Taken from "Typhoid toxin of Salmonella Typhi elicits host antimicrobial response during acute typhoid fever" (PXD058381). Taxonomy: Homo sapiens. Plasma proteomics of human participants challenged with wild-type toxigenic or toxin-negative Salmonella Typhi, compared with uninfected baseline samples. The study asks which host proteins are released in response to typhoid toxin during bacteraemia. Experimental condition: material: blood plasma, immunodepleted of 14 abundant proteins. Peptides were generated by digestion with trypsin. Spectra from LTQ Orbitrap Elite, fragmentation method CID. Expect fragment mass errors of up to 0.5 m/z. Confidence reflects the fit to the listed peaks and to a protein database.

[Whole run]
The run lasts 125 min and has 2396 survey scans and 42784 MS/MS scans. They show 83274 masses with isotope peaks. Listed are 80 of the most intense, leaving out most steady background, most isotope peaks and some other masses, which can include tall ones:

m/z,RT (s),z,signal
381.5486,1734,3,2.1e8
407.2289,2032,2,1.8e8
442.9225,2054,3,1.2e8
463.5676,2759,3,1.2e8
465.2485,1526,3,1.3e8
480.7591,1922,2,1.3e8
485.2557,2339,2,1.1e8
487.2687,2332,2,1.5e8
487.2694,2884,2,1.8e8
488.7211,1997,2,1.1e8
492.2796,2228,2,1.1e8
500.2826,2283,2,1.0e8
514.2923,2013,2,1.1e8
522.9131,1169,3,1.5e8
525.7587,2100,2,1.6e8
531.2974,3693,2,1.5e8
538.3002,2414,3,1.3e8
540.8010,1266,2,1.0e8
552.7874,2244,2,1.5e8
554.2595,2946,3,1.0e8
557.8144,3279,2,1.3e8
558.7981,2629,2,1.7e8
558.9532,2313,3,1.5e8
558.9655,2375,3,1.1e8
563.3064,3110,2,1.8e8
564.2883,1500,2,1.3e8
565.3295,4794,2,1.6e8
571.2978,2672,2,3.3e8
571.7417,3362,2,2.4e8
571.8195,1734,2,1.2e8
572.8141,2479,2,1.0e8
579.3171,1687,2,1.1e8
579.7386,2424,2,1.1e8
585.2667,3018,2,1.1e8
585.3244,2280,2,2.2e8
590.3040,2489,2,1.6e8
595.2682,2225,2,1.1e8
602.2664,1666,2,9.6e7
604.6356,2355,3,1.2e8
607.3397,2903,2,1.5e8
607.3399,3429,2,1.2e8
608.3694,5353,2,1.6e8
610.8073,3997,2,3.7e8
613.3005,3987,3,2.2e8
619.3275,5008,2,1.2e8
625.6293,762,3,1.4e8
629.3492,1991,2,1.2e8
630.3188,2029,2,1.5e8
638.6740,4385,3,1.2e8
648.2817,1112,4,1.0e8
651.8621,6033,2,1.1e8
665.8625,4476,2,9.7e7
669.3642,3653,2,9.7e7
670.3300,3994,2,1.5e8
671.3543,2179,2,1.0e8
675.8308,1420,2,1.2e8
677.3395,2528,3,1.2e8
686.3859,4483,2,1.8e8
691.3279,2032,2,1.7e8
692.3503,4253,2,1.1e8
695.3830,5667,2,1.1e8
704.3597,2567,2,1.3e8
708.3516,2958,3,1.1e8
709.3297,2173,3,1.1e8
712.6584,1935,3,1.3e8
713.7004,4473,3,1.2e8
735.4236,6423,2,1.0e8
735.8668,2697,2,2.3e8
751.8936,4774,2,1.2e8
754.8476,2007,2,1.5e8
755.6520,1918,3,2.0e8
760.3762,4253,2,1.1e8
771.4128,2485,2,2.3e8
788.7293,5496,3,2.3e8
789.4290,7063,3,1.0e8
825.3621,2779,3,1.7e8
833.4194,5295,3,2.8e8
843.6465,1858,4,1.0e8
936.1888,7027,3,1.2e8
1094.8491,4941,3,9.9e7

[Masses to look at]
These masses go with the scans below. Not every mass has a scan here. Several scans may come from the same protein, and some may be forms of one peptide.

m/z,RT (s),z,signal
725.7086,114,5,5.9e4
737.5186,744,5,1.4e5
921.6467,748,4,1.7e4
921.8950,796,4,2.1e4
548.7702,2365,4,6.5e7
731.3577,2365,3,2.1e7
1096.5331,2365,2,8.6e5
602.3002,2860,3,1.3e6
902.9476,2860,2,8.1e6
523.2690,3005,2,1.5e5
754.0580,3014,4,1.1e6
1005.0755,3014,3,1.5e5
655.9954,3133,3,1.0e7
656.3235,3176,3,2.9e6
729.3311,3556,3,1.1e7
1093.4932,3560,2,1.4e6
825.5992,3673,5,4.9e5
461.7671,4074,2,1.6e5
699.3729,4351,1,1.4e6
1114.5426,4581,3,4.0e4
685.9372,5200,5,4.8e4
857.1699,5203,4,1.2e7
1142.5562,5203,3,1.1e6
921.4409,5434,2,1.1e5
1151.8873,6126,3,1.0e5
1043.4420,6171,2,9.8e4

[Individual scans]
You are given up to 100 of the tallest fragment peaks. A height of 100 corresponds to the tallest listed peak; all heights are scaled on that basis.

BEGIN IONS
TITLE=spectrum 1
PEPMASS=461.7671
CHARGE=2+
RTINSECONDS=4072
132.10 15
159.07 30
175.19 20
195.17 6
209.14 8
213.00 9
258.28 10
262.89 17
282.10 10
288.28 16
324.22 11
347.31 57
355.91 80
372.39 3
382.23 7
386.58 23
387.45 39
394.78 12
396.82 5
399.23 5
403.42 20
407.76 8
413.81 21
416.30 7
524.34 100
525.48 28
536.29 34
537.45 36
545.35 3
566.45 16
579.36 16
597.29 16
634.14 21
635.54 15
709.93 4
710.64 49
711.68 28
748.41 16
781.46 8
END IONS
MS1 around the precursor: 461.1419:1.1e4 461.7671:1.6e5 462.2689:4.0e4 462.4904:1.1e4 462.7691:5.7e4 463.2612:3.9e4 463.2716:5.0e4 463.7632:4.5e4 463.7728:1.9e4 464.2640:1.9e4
Likeliest peptide: (fo)-IAWHVIR
Probability correct: 85%
Alternatives: nothing close
Peak identities: 524.34 y4, 355.91 y5 2+, 710.64 y5, 387.45 y3, 536.29 b4, 159.07 immonium W, 711.68 y5 isotope, 525.48 y4 isotope, 175.19 y1, 262.89 y4 2+, 748.41 b6, 288.28 y2, 635.54 b5, 213.00 b2, 781.46 y6, 195.17 b2-H2O, 399.23 b3

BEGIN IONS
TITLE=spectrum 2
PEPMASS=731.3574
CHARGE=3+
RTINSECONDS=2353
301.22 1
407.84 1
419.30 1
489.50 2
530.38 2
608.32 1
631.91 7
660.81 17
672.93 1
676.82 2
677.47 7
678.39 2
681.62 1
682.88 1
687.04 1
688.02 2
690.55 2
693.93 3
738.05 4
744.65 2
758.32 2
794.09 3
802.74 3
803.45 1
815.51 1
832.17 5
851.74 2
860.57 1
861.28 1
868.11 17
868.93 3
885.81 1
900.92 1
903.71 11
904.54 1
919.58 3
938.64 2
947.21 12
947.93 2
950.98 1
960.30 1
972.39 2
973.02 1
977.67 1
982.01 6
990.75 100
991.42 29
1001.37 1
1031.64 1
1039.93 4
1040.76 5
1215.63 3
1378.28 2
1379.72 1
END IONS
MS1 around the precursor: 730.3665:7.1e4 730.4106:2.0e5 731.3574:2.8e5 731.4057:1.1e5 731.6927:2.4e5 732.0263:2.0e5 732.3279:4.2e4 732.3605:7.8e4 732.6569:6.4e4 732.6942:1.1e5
Likeliest peptide: IVSSAMEPDREYHFGQAVR
Probability correct: 99%
Alternatives: nothing close
Peak identities: 990.75 y17 2+, 660.81 y17 3+, 868.11 y14 2+, 947.21 y16 2+, 903.71 y15 2+, 677.47 y6, 832.17 b14 2+, 1039.93 y18 2+, 738.05 y12 2+, 802.74 y13 2+, 693.93 y18 3+, 1215.63 b11, 758.32 b13 2+, 530.38 y5, 678.39 y6 isotope

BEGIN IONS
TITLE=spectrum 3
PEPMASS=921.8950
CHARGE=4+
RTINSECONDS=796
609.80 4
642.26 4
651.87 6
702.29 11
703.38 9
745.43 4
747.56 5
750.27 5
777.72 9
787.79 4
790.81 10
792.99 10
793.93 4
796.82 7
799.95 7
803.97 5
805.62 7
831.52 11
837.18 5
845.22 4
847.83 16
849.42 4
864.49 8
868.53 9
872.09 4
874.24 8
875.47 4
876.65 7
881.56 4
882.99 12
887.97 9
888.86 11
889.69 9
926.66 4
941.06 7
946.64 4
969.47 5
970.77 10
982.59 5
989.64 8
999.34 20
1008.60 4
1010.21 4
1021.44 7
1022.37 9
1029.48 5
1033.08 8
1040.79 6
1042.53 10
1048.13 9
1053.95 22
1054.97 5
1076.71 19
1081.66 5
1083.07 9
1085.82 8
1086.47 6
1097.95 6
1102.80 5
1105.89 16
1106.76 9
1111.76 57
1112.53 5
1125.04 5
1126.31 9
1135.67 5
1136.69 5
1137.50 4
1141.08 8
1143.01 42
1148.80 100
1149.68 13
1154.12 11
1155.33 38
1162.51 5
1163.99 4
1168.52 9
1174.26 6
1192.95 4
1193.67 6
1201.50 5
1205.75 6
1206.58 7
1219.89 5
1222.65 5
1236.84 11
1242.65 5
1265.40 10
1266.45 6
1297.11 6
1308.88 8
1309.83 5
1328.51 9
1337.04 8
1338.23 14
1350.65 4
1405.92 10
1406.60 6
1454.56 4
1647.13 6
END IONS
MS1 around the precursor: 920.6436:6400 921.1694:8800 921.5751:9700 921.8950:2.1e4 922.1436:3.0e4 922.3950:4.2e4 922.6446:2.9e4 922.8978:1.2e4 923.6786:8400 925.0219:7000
Likeliest peptide: SHQSSYGQHGSGSSQSSGYGQHGSSSGQTFGFGQ(deam)HR
Probability correct: 75%
Alternatives: SHQSSYGQHGSGSSQ(deam)SSGYGQHGSSSGQTFGFGQHR [5%]
Peak identities for the leading candidate: 1111.76 y33 3+, 999.34 y30 3+, 702.29 y6, 1236.84 y24 2+, 1405.92 y28 2+, 792.99 b24 3+ or b16-H2O 2+, 1265.40 y25 2+, 1048.13 b21 2+, 1033.08 y20-H2O 2+, 1308.88 y26 2+, 1085.82 y21 2+, 1337.04 y27 2+, 1135.67 y10, 1222.65 y11, 849.42 y7

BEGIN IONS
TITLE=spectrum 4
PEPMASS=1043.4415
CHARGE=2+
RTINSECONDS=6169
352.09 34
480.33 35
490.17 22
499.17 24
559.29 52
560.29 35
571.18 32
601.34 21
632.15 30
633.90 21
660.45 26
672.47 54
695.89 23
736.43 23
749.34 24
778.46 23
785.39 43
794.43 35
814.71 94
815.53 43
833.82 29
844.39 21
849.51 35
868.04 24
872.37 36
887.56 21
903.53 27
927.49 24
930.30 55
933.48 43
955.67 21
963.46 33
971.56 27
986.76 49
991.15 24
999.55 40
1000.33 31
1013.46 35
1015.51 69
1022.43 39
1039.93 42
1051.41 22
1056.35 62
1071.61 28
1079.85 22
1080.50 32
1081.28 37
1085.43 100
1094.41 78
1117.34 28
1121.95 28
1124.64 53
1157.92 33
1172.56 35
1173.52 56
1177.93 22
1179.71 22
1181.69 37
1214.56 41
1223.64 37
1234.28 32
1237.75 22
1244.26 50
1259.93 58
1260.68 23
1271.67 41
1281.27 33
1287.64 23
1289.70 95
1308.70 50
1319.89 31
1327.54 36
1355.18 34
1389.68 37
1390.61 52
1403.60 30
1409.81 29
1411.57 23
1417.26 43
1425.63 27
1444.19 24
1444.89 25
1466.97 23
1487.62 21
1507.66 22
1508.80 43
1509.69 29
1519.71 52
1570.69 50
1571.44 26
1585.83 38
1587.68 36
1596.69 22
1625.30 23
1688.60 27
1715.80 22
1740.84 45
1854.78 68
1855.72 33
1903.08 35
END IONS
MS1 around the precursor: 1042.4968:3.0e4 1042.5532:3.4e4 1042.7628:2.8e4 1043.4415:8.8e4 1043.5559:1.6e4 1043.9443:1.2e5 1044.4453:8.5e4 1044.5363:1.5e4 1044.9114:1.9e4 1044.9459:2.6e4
Likeliest peptide: (fo)-C(cam)YFPYLENGYNQNYGR
Probability correct: 40%
Alternatives: nothing close
Peak identities: 1085.43 y9, 1854.78 b14, 1214.56 y10, 1327.54 y11, 872.37 b6, 1587.68 y13, 794.43 y13 2+, 1172.56 b9, 352.09 b2, 1855.72 b14 isotope, 971.56 y8, 868.04 y14 2+, 499.17 b3, 844.39 a6

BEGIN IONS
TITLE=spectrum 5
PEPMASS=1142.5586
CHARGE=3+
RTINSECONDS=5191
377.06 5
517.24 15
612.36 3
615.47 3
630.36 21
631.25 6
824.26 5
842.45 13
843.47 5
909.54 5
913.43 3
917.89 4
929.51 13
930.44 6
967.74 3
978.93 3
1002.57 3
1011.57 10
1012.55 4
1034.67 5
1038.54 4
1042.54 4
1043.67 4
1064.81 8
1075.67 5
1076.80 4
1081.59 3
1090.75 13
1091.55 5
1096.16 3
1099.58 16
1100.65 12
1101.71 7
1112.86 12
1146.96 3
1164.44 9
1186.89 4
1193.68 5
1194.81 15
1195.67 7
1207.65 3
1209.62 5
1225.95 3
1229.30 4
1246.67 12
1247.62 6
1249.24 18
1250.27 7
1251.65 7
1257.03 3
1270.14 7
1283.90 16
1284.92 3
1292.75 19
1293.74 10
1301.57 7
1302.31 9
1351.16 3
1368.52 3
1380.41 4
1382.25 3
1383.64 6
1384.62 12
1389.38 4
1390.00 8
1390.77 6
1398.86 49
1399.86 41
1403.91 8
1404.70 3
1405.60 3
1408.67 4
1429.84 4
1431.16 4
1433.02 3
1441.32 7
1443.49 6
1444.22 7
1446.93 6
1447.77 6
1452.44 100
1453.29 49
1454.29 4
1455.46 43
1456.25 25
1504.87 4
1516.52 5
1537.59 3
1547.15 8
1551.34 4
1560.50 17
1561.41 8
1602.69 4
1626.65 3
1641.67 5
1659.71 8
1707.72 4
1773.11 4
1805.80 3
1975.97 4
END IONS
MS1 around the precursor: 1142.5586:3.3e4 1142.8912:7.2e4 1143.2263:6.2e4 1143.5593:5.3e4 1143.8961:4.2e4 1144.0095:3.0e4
Likeliest peptide: FSC(cam)KPGFTIVGPNSVQC(cam)YHFGLSPDLPIC(cam)K
Probability correct: 99%
Alternatives: nothing close
Peak identities: 1452.44 y26 2+, 1398.86 b25 2+, 1455.46 b26 2+, 630.36 y5, 1292.75 b23 2+ or y23-H2O 2+, 1249.24 b22 2+, 1560.50 b28 2+, 1099.58 y10, 1283.90 b23-H2O 2+, 1194.81 y21 2+, 517.24 y4, 1090.75 b19 2+, 842.45 y7, 929.51 y8, 1246.67 y11, 1100.65 y10 isotope, 1164.44 b20 2+, 1403.91 y25 2+, 1064.81 y28 3+, 1301.57 y23 2+, 1247.62 y11 isotope, 631.25 y5 isotope, 930.44 y8 isotope, 1383.64 y12, 843.47 y7 isotope, 1042.54 y9, 1038.54 b9, 917.89 y15 2+, 1043.67 y9 isotope, 1405.60 b13

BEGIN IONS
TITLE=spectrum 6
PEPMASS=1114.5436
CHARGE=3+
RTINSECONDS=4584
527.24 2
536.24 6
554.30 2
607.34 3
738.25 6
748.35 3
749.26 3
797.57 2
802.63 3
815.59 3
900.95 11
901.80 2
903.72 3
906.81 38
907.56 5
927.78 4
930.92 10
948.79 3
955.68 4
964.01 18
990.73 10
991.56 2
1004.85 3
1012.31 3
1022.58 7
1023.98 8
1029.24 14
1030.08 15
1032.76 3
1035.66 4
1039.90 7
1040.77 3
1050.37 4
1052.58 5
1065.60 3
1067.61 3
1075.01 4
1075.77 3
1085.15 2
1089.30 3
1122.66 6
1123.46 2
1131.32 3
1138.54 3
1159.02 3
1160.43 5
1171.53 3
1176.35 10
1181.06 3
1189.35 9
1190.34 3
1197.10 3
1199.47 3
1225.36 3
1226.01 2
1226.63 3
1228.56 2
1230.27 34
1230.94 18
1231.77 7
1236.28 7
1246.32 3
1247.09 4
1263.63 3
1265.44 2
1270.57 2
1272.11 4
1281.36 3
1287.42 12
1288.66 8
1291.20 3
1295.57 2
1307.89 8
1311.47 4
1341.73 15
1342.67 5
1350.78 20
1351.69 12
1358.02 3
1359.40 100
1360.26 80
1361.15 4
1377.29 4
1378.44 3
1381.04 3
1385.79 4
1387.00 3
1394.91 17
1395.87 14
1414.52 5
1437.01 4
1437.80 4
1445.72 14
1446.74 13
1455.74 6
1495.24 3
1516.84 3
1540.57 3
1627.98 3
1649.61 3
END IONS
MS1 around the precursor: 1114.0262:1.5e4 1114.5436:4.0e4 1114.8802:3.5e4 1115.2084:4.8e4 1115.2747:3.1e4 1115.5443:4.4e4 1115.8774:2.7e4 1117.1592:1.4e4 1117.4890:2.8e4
Likeliest peptide: none found

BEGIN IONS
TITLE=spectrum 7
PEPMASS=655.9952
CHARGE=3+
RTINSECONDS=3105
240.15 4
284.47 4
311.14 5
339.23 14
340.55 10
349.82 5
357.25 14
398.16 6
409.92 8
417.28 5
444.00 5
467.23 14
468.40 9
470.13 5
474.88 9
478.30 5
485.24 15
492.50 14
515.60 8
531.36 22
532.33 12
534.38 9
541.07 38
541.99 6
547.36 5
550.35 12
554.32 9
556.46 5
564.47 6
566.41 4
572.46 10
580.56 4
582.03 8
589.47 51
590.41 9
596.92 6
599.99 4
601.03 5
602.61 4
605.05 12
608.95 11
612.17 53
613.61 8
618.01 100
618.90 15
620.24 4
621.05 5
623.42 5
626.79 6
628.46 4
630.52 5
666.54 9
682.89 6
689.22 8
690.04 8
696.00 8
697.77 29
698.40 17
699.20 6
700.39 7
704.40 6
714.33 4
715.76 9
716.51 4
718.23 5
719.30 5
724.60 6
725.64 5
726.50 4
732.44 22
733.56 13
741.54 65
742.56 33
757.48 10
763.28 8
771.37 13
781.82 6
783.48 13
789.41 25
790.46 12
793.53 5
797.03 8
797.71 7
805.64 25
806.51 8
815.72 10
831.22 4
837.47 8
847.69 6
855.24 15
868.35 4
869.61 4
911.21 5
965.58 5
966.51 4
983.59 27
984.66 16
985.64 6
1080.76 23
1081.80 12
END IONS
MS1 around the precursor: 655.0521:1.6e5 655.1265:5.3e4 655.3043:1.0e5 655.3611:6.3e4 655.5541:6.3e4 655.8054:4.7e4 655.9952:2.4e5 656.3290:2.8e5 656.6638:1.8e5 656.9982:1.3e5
Likeliest peptide: EQVQSC(cam)GPPPELLNGNVK
Probability correct: 99%
Alternatives: nothing close
Peak identities: 618.01 y12 2+, 741.54 y14 2+, 589.47 y11 2+, 541.07 y10 2+ or b10 2+, 983.59 y9 or b9, 805.64 y15 2+, 789.41 b7, 1080.76 y10, 531.36 y5, 732.44 b6, 485.24 b4, 855.24 y16 2+, 492.50 y9 2+ or b9 2+, 467.23 b4-H2O, 357.25 b3, 339.23 b3-H2O, 771.37 b7-H2O, 733.56 b6 isotope, 790.46 b7 isotope, 1081.80 y10 isotope, 572.46 b5, 757.48 y7, 554.32 b5-H2O, 417.28 y4, 240.15 b2-H2O, 714.33 b6-H2O

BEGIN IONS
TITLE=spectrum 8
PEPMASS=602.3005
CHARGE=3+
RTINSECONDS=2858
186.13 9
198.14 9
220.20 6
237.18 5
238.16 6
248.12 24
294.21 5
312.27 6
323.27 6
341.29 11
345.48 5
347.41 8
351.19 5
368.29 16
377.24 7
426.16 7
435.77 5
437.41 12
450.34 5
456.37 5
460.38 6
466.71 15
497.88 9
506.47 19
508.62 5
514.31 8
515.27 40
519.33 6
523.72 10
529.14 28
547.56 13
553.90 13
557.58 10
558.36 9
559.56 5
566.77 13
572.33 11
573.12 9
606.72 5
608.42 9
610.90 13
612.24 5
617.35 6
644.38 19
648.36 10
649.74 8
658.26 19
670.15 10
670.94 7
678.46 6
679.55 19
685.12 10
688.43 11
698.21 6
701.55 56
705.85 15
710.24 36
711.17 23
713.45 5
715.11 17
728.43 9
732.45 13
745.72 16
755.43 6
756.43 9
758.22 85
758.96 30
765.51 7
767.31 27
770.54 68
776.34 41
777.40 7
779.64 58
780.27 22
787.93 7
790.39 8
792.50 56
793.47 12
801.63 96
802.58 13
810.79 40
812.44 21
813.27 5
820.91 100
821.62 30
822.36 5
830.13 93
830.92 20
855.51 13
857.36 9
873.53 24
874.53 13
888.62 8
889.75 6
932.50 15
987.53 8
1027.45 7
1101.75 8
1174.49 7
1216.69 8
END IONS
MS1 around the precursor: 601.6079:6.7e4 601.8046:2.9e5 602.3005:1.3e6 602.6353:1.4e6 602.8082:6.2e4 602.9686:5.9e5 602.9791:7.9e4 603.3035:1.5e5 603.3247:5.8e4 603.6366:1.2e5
Likeliest peptide: GQSISVTSIRPC(cam)AAETQ
Probability correct: 99%
Alternatives: nothing close
Peak identities: 820.91 b16-H2O 2+, 801.63 y15-H2O 2+, 830.13 b16 2+, 770.54 b15-H2O 2+, 779.64 b15 2+, 701.55 y13-H2O 2+, 776.34 y7, 810.79 y15 2+, 515.27 b10 2+, 710.24 y13 2+, 767.31 y14 2+, 248.12 y2, 873.53 b9, 506.47 b10-H2O 2+, 679.55 b13 2+, 715.11 b14 2+, 368.29 b4-H2O, 466.71 y8 2+, 932.50 y8, 855.51 b9-H2O, 566.77 y10 2+, 437.41 b9 2+, 572.33 b6, 523.72 y9 2+, 186.13 b2, 377.24 y3, 777.40 y7 isotope, 519.33 y5, 617.35 y11 2+

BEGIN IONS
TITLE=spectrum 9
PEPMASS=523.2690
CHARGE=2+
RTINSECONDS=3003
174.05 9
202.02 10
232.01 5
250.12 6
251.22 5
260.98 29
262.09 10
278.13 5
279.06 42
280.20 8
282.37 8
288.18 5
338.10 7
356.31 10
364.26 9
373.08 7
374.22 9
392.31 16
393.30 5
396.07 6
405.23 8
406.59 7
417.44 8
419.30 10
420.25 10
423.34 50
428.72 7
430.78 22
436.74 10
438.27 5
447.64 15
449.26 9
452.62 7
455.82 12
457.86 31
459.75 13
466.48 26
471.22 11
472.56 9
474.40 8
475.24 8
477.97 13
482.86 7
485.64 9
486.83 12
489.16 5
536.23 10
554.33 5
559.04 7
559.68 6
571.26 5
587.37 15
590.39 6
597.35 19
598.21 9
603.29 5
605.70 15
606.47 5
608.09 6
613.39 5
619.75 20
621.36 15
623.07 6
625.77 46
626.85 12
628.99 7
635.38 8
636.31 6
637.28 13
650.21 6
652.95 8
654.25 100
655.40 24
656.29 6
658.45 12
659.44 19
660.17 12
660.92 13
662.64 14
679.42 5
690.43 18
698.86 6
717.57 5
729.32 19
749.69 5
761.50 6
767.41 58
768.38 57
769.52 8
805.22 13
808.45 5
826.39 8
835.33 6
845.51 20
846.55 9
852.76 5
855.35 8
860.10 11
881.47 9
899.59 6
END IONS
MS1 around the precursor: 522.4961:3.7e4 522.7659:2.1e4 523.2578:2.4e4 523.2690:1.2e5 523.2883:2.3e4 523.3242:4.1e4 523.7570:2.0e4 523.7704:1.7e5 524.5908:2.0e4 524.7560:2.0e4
Likeliest peptide: (fo)-IHIGSSFEK
Probability correct: 70%
Alternatives: nothing close
Peak identities: 654.25 y6, 767.41 y7, 423.34 y3, 279.06 b2, 655.40 y6 isotope, 597.35 y5, 392.31 b3, 536.23 b5, 449.26 b4, 374.22 b3-H2O, 881.47 b8-H2O, 598.21 y5 isotope, 364.26 a3, 405.23 y3-H2O, 899.59 b8, 393.30 b3 isotope

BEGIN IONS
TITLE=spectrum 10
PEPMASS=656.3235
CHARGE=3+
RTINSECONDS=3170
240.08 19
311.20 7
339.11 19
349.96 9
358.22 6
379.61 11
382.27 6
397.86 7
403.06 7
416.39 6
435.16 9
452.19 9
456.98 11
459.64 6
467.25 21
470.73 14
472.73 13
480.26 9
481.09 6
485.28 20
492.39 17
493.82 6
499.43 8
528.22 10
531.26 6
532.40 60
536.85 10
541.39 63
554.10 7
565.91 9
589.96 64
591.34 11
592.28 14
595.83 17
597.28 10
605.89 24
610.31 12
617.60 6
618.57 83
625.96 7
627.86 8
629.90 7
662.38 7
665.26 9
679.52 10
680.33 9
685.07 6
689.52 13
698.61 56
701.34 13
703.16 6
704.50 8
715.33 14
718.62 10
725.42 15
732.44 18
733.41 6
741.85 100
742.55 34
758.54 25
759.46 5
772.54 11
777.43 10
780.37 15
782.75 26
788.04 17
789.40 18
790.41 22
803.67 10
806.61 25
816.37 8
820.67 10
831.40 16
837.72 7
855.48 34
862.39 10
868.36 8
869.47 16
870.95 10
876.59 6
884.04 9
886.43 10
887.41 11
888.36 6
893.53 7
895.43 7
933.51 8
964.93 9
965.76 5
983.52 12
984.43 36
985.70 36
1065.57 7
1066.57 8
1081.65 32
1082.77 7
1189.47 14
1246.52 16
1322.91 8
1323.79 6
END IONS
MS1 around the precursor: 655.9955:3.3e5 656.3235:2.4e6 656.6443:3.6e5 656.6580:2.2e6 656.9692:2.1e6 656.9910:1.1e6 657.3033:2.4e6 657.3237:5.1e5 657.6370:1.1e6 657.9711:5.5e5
Relative to scan 7, the neutral mass is about 0.98 Da heavier. Recurring here: that scan's b4, b6, b7, y11 2+, y14 2+ and y16 2+.
Likeliest peptide: EQVQSC(cam)GPPPELLN(deam)GNVK
Probability correct: 80%
Alternatives: EQVQSC(cam)GPPPELLNGN(deam)VK [20%]
Peak identities for the leading candidate: 741.85 y14 2+, 618.57 y12 2+, 589.96 y11 2+, 541.39 y10 2+, 532.40 y5, 698.61 y13 2+, 984.43 y9, 855.48 y16 2+, 1081.65 y10, 758.54 y7, 467.25 b4-H2O, 485.28 b4, 732.44 b6, 789.40 b7, 492.39 b9 2+, 869.47 b8-NH3 or y8-H2O, 715.33 b6-NH3, 689.52 y13-H2O 2+, 983.52 b9, 887.41 y8, 886.43 b8, 718.62 b13 2+, 1082.77 y10 isotope, 888.36 y8 isotope, 733.41 b6 isotope, 759.46 y7 isotope

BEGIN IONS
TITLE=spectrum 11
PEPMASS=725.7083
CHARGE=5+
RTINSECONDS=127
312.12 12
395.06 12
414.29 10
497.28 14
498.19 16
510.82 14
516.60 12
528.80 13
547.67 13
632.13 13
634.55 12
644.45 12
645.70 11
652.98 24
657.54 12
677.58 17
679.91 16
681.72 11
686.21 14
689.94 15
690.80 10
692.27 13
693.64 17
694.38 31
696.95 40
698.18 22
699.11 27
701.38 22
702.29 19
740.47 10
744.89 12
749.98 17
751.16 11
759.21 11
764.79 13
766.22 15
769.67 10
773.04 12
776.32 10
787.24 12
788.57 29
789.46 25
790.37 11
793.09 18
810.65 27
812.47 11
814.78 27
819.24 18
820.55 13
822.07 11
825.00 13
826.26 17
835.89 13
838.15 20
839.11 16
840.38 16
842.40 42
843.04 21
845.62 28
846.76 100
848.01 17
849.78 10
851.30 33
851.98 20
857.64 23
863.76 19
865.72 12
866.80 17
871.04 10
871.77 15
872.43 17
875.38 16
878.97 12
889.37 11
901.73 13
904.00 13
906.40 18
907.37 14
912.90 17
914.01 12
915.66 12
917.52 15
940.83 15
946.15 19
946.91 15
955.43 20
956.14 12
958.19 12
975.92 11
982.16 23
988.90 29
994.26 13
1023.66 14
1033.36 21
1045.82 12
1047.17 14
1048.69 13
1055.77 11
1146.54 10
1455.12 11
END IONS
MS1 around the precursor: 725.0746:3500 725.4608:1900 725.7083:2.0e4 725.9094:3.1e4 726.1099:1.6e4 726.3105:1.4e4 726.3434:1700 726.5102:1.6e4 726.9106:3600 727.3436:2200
Likeliest peptide: SHQSSYGQHGSGSSQSSGYGQ(deam)HGSSSGQTSGFGQHR
Probability correct: 30%
Alternatives: SHQSSYGQHGSGSSQ(deam)SSGYGQHGSSSGQTSGFGQHR [25%]; SHQSSYGQHGSGSSQSSGYGQHGSSSGQ(deam)TSGFGQHR [15%]; SHQ(deam)SSYGQHGSGSSQSSGYGQHGSSSGQTSGFGQHR [5%]
Peak identities for the leading candidate: 846.76 y26-H2O 3+, 696.95 y14 2+, 851.30 b26 3+, 694.38 b14 2+, 788.57 y7, 701.38 y6, 955.43 b19 2+, 875.38 b8, 497.28 y4, 1048.69 b21 2+, 644.45 y5, 312.12 y2, 889.37 y8, 1055.77 y21 2+

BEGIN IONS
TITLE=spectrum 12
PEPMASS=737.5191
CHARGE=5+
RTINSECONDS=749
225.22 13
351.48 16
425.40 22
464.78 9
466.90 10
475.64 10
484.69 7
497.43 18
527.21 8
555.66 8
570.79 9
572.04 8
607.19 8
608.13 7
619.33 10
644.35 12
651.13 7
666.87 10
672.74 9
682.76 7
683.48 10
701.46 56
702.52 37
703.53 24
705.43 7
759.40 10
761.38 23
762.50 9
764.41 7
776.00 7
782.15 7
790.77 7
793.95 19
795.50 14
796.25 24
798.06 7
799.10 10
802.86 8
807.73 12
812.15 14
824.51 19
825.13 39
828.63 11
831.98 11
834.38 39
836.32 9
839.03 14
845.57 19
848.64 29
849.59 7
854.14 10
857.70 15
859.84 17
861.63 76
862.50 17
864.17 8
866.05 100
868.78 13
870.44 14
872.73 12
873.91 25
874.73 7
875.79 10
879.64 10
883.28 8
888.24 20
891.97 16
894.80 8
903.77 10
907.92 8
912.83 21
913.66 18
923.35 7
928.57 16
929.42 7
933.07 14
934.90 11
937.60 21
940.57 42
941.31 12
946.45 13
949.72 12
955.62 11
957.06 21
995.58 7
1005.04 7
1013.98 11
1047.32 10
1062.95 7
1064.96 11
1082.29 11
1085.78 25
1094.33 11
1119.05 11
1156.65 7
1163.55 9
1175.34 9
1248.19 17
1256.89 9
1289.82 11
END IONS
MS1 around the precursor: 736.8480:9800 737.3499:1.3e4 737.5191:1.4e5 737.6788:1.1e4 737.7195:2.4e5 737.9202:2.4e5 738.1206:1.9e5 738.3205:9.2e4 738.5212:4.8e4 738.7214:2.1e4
Likeliest peptide: SHQSSYGQHGSGSSQSSGYGQHGSSSGQTFGFGQHR
Probability correct: 99%
Alternatives: nothing close
Peak identities: 701.46 y6, 848.64 y7, 873.91 b18 2+, 888.24 y17 2+, 845.57 b17 2+, 497.43 y4, 351.48 y6 2+, 795.50 y15 2+ or y23 3+, 225.22 b2, 949.72 y8, 644.35 y5, 955.62 b19 2+, 683.48 y6-H2O, 527.21 b5, 849.59 y7 isotope, 651.13 b13 2+, 1156.65 b11

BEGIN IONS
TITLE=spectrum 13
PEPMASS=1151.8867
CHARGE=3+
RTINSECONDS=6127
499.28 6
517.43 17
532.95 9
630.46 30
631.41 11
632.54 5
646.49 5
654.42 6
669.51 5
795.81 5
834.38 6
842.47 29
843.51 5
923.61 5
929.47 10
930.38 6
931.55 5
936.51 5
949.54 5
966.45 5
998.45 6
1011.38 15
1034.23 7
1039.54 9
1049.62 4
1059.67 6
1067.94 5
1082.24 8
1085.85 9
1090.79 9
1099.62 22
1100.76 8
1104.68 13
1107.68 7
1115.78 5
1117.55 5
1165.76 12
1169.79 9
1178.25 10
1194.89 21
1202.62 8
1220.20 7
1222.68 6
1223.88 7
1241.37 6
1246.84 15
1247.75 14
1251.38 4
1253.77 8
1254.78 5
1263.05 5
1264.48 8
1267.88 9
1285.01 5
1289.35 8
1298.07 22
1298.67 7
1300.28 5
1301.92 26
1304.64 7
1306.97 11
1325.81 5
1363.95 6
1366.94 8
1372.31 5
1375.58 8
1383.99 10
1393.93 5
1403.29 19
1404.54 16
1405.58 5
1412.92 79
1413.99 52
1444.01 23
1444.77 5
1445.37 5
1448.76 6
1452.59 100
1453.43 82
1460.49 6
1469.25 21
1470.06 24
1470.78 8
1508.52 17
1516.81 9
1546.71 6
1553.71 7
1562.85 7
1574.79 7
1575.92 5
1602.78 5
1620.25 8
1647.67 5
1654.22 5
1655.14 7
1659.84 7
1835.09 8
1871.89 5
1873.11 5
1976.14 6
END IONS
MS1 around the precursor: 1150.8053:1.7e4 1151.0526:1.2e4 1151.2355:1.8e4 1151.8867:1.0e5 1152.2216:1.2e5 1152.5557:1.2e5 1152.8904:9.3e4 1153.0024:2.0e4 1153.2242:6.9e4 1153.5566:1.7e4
Relative to scan 5, the neutral mass is about 27.98 Da heavier. Recurring here: that scan's y7, y8, y10, y11, y12, y21 2+, y23 2+ and y26 2+. Moved by the same mass, divided by the ion's charge: scan 5's b19 2+ to 1104.68, b20 2+ to 1178.25, b25 2+ to 1412.92, b26 2+ to 1469.25.
Likeliest peptide: (fo)-FSC(cam)KPGFTIVGPNSVQC(cam)YHFGLSPDLPIC(cam)K
Probability correct: 85%
Alternatives: nothing close
Peak identities: 1452.59 y26 2+, 1412.92 b25 2+, 630.46 y5, 842.47 y7, 1301.92 y23 2+, 1298.07 b23-H2O 2+ or b23-NH3 2+, 1099.62 y10, 1194.89 y21 2+, 1469.25 b26 2+, 517.43 y4, 1246.84 y11, 1011.38 y17 2+ or y27 3+, 1247.75 y11 isotope, 1104.68 b19 2+, 1165.76 b10, 1306.97 b23 2+, 1178.25 b20 2+, 1383.99 y12, 929.47 y8, 1100.76 y10 isotope, 1375.58 y24 2+, 1835.09 y15, 1222.68 b11, 930.38 y8 isotope, 843.51 y7 isotope, 1049.62 b9-NH3, 1251.38 y22 2+

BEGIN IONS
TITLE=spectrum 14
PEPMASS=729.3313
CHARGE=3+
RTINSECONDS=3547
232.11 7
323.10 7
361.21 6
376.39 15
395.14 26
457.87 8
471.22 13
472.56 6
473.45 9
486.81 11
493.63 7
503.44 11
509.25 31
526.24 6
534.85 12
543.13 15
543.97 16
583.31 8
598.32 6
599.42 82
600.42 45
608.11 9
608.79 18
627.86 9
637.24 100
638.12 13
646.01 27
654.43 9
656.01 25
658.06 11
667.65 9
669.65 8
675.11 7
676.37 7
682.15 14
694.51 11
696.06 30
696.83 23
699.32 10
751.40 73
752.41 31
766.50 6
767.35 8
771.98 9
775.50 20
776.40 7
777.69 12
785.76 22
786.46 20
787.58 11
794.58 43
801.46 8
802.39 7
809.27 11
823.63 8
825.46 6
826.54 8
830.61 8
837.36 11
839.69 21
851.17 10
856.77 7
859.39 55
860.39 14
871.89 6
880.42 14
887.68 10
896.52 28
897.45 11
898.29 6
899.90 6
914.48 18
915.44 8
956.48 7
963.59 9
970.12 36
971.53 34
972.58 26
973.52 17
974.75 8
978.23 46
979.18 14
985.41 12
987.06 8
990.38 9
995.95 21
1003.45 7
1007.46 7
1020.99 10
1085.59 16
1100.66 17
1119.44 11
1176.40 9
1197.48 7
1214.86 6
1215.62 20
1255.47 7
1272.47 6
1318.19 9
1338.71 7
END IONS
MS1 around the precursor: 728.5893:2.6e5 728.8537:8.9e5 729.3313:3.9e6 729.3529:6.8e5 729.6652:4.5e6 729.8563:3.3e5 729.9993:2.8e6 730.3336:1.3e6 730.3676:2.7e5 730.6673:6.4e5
Likeliest peptide: KC(cam)YFPYLENGYNQNYGR
Probability correct: 99%
Alternatives: nothing close
Peak identities: 637.24 y5 or b10 2+, 599.42 b4 or b9-H2O 2+, 751.40 y6, 859.39 b6, 978.23 b15 2+, 794.58 y13 2+, 971.53 y8, 509.25 y4, 752.41 y6 isotope, 896.52 b14 2+ or y7-H2O, 395.14 y3, 839.69 b13 2+, 1215.62 b9, 775.50 b12 2+, 914.48 y7, 1085.59 y9, 376.39 y6 2+, 860.39 b6 isotope, 608.11 y10 2+ or b9 2+, 627.86 b10-H2O 2+, 915.44 y7 isotope, 457.87 y7 2+, 232.11 y2, 766.50 b12-H2O 2+, 1272.47 b10

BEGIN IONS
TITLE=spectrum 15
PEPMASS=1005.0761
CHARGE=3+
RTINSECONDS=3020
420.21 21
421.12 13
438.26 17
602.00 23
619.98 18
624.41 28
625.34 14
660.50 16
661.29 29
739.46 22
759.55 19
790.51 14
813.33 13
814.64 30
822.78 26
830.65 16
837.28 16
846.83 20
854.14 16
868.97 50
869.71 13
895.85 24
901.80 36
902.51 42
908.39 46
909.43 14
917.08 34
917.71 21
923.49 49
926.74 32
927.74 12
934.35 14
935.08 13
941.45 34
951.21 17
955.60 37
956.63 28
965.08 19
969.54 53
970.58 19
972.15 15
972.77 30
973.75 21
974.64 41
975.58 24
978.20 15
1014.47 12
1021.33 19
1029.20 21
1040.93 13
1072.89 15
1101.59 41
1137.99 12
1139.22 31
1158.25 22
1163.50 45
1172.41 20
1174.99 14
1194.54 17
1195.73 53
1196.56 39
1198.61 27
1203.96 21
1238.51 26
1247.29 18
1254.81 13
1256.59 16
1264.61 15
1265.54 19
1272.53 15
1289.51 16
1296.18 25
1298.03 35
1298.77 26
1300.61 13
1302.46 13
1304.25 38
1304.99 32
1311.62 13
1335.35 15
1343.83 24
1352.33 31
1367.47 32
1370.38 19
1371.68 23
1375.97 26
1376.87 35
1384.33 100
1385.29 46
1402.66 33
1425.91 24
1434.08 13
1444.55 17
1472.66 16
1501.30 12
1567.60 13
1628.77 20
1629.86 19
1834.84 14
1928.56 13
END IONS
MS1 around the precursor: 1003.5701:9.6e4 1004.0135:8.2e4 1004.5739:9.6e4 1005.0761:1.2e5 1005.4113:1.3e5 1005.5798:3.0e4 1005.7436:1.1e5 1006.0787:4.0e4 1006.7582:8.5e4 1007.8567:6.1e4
Likeliest peptide: FVC(cam)NSGYKIEGDEEM(ox)HC(cam)SDDGFWSK
Probability correct: 99%
Alternatives: nothing close
Peak identities: 1384.33 y23 2+, 1195.73 b20 2+, 923.49 y23 3+ or y8-H2O, 908.39 y15 2+, 1101.59 y9, 1304.25 y22 2+, 941.45 y8, 972.77 y16 2+, 624.41 y5, 1198.61 b10, 822.78 y13 2+, 1238.51 y10, 739.46 y6, 420.21 y3, 1203.96 y20 2+, 1628.77 b14, 1629.86 b14 isotope, 1247.29 y21 2+, 837.28 y7-NH3, 1174.99 y19 2+, 625.34 y5 isotope, 1137.99 b19 2+

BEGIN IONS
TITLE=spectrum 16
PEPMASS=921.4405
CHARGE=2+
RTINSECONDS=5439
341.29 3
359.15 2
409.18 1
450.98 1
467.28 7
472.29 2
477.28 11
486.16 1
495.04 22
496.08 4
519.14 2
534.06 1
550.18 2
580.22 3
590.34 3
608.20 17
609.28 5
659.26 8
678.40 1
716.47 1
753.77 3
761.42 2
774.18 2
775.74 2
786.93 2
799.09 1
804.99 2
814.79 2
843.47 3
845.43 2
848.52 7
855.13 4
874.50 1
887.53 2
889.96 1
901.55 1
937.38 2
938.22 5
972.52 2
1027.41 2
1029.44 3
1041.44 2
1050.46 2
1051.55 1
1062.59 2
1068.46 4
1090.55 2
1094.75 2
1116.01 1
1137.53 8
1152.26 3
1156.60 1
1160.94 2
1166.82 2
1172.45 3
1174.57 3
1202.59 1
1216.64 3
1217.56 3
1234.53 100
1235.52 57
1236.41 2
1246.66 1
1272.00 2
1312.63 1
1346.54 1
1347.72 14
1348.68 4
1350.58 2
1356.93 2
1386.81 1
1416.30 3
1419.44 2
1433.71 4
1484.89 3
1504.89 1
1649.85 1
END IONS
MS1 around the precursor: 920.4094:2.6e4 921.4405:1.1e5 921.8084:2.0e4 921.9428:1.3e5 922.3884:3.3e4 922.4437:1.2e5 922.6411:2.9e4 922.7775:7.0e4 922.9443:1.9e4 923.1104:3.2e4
Likeliest peptide: (fo)-ELSHLPSLYDYSAYR
Probability correct: 80%
Alternatives: ELS(fo)HLPSLYDYSAYR [10%]
Peak identities for the leading candidate: 1234.53 y10, 1235.52 y10 isotope, 495.04 b4, 608.20 b5, 1347.72 y11, 477.28 b4-H2O, 659.26 y5, 1137.53 y9, 467.28 a4, 609.28 b5 isotope, 1068.46 b9, 1433.71 b12, 1348.68 y11 isotope, 1216.64 y10-H2O, 590.34 b5-H2O, 580.22 a5, 937.38 y7

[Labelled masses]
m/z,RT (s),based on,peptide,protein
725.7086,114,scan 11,SHQSSYGQHGSGSSQSSGYGQ(deam)HGSSSGQTSGFGQHR (only a guess),"FLG2, a contaminant, if the peptide is right"
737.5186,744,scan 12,SHQSSYGQHGSGSSQSSGYGQHGSSSGQTFGFGQHR,"FLG2, a contaminant"
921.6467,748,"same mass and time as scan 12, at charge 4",SHQSSYGQHGSGSSQSSGYGQHGSSSGQTFGFGQHR,"FLG2, a contaminant"
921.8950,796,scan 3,SHQSSYGQHGSGSSQSSGYGQHGSSSGQTFGFGQ(deam)HR (uncertain),"FLG2, a contaminant, if the peptide is right"
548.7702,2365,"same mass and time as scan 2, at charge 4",IVSSAMEPDREYHFGQAVR,CFH
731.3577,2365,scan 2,IVSSAMEPDREYHFGQAVR,CFH
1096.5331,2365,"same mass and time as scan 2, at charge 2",IVSSAMEPDREYHFGQAVR,CFH
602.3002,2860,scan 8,GQSISVTSIRPC(cam)AAETQ,C7
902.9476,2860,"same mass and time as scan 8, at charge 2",GQSISVTSIRPC(cam)AAETQ,C7
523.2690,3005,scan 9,(fo)-IHIGSSFEK (uncertain),"CPB2, if the peptide is right"
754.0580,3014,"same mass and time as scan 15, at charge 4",FVC(cam)NSGYKIEGDEEM(ox)HC(cam)SDDGFWSK,CFH
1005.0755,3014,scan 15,FVC(cam)NSGYKIEGDEEM(ox)HC(cam)SDDGFWSK,CFH
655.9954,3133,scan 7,EQVQSC(cam)GPPPELLNGNVK,CFH
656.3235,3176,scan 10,EQVQSC(cam)GPPPELLN(deam)GNVK (site uncertain),CFH
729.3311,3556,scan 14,KC(cam)YFPYLENGYNQNYGR,CFH (or a close relative)
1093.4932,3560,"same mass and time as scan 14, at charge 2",KC(cam)YFPYLENGYNQNYGR,CFH (or a close relative)
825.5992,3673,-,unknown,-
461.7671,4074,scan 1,(fo)-IAWHVIR,CPB2
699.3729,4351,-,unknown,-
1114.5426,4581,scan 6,unknown,-
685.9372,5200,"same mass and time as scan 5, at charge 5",FSC(cam)KPGFTIVGPNSVQC(cam)YHFGLSPDLPIC(cam)K,CFH
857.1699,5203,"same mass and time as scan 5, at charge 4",FSC(cam)KPGFTIVGPNSVQC(cam)YHFGLSPDLPIC(cam)K,CFH
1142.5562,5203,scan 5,FSC(cam)KPGFTIVGPNSVQC(cam)YHFGLSPDLPIC(cam)K,CFH
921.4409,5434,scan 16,(fo)-ELSHLPSLYDYSAYR (site uncertain),C7
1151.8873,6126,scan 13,(fo)-FSC(cam)KPGFTIVGPNSVQC(cam)YHFGLSPDLPIC(cam)K,CFH
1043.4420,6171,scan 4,(fo)-C(cam)YFPYLENGYNQNYGR (only a guess),"CFH (or a close relative), if the peptide is right"

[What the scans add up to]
- Scans 2, 5, 7, 10, 13, 14 and 15: 5 peptides of Complement factor H (CFH, P08603). These scans cover residues 157-200, 388-404 and 595-642 of its 1231 residues. 1 of the peptides could also come from a close relative. Scan 4 may belong here too.
- Scans 8 and 16: 2 peptides of Complement component C7 (C7, P10643). These scans cover residues 279-293 and 827-843 of its 843 residues.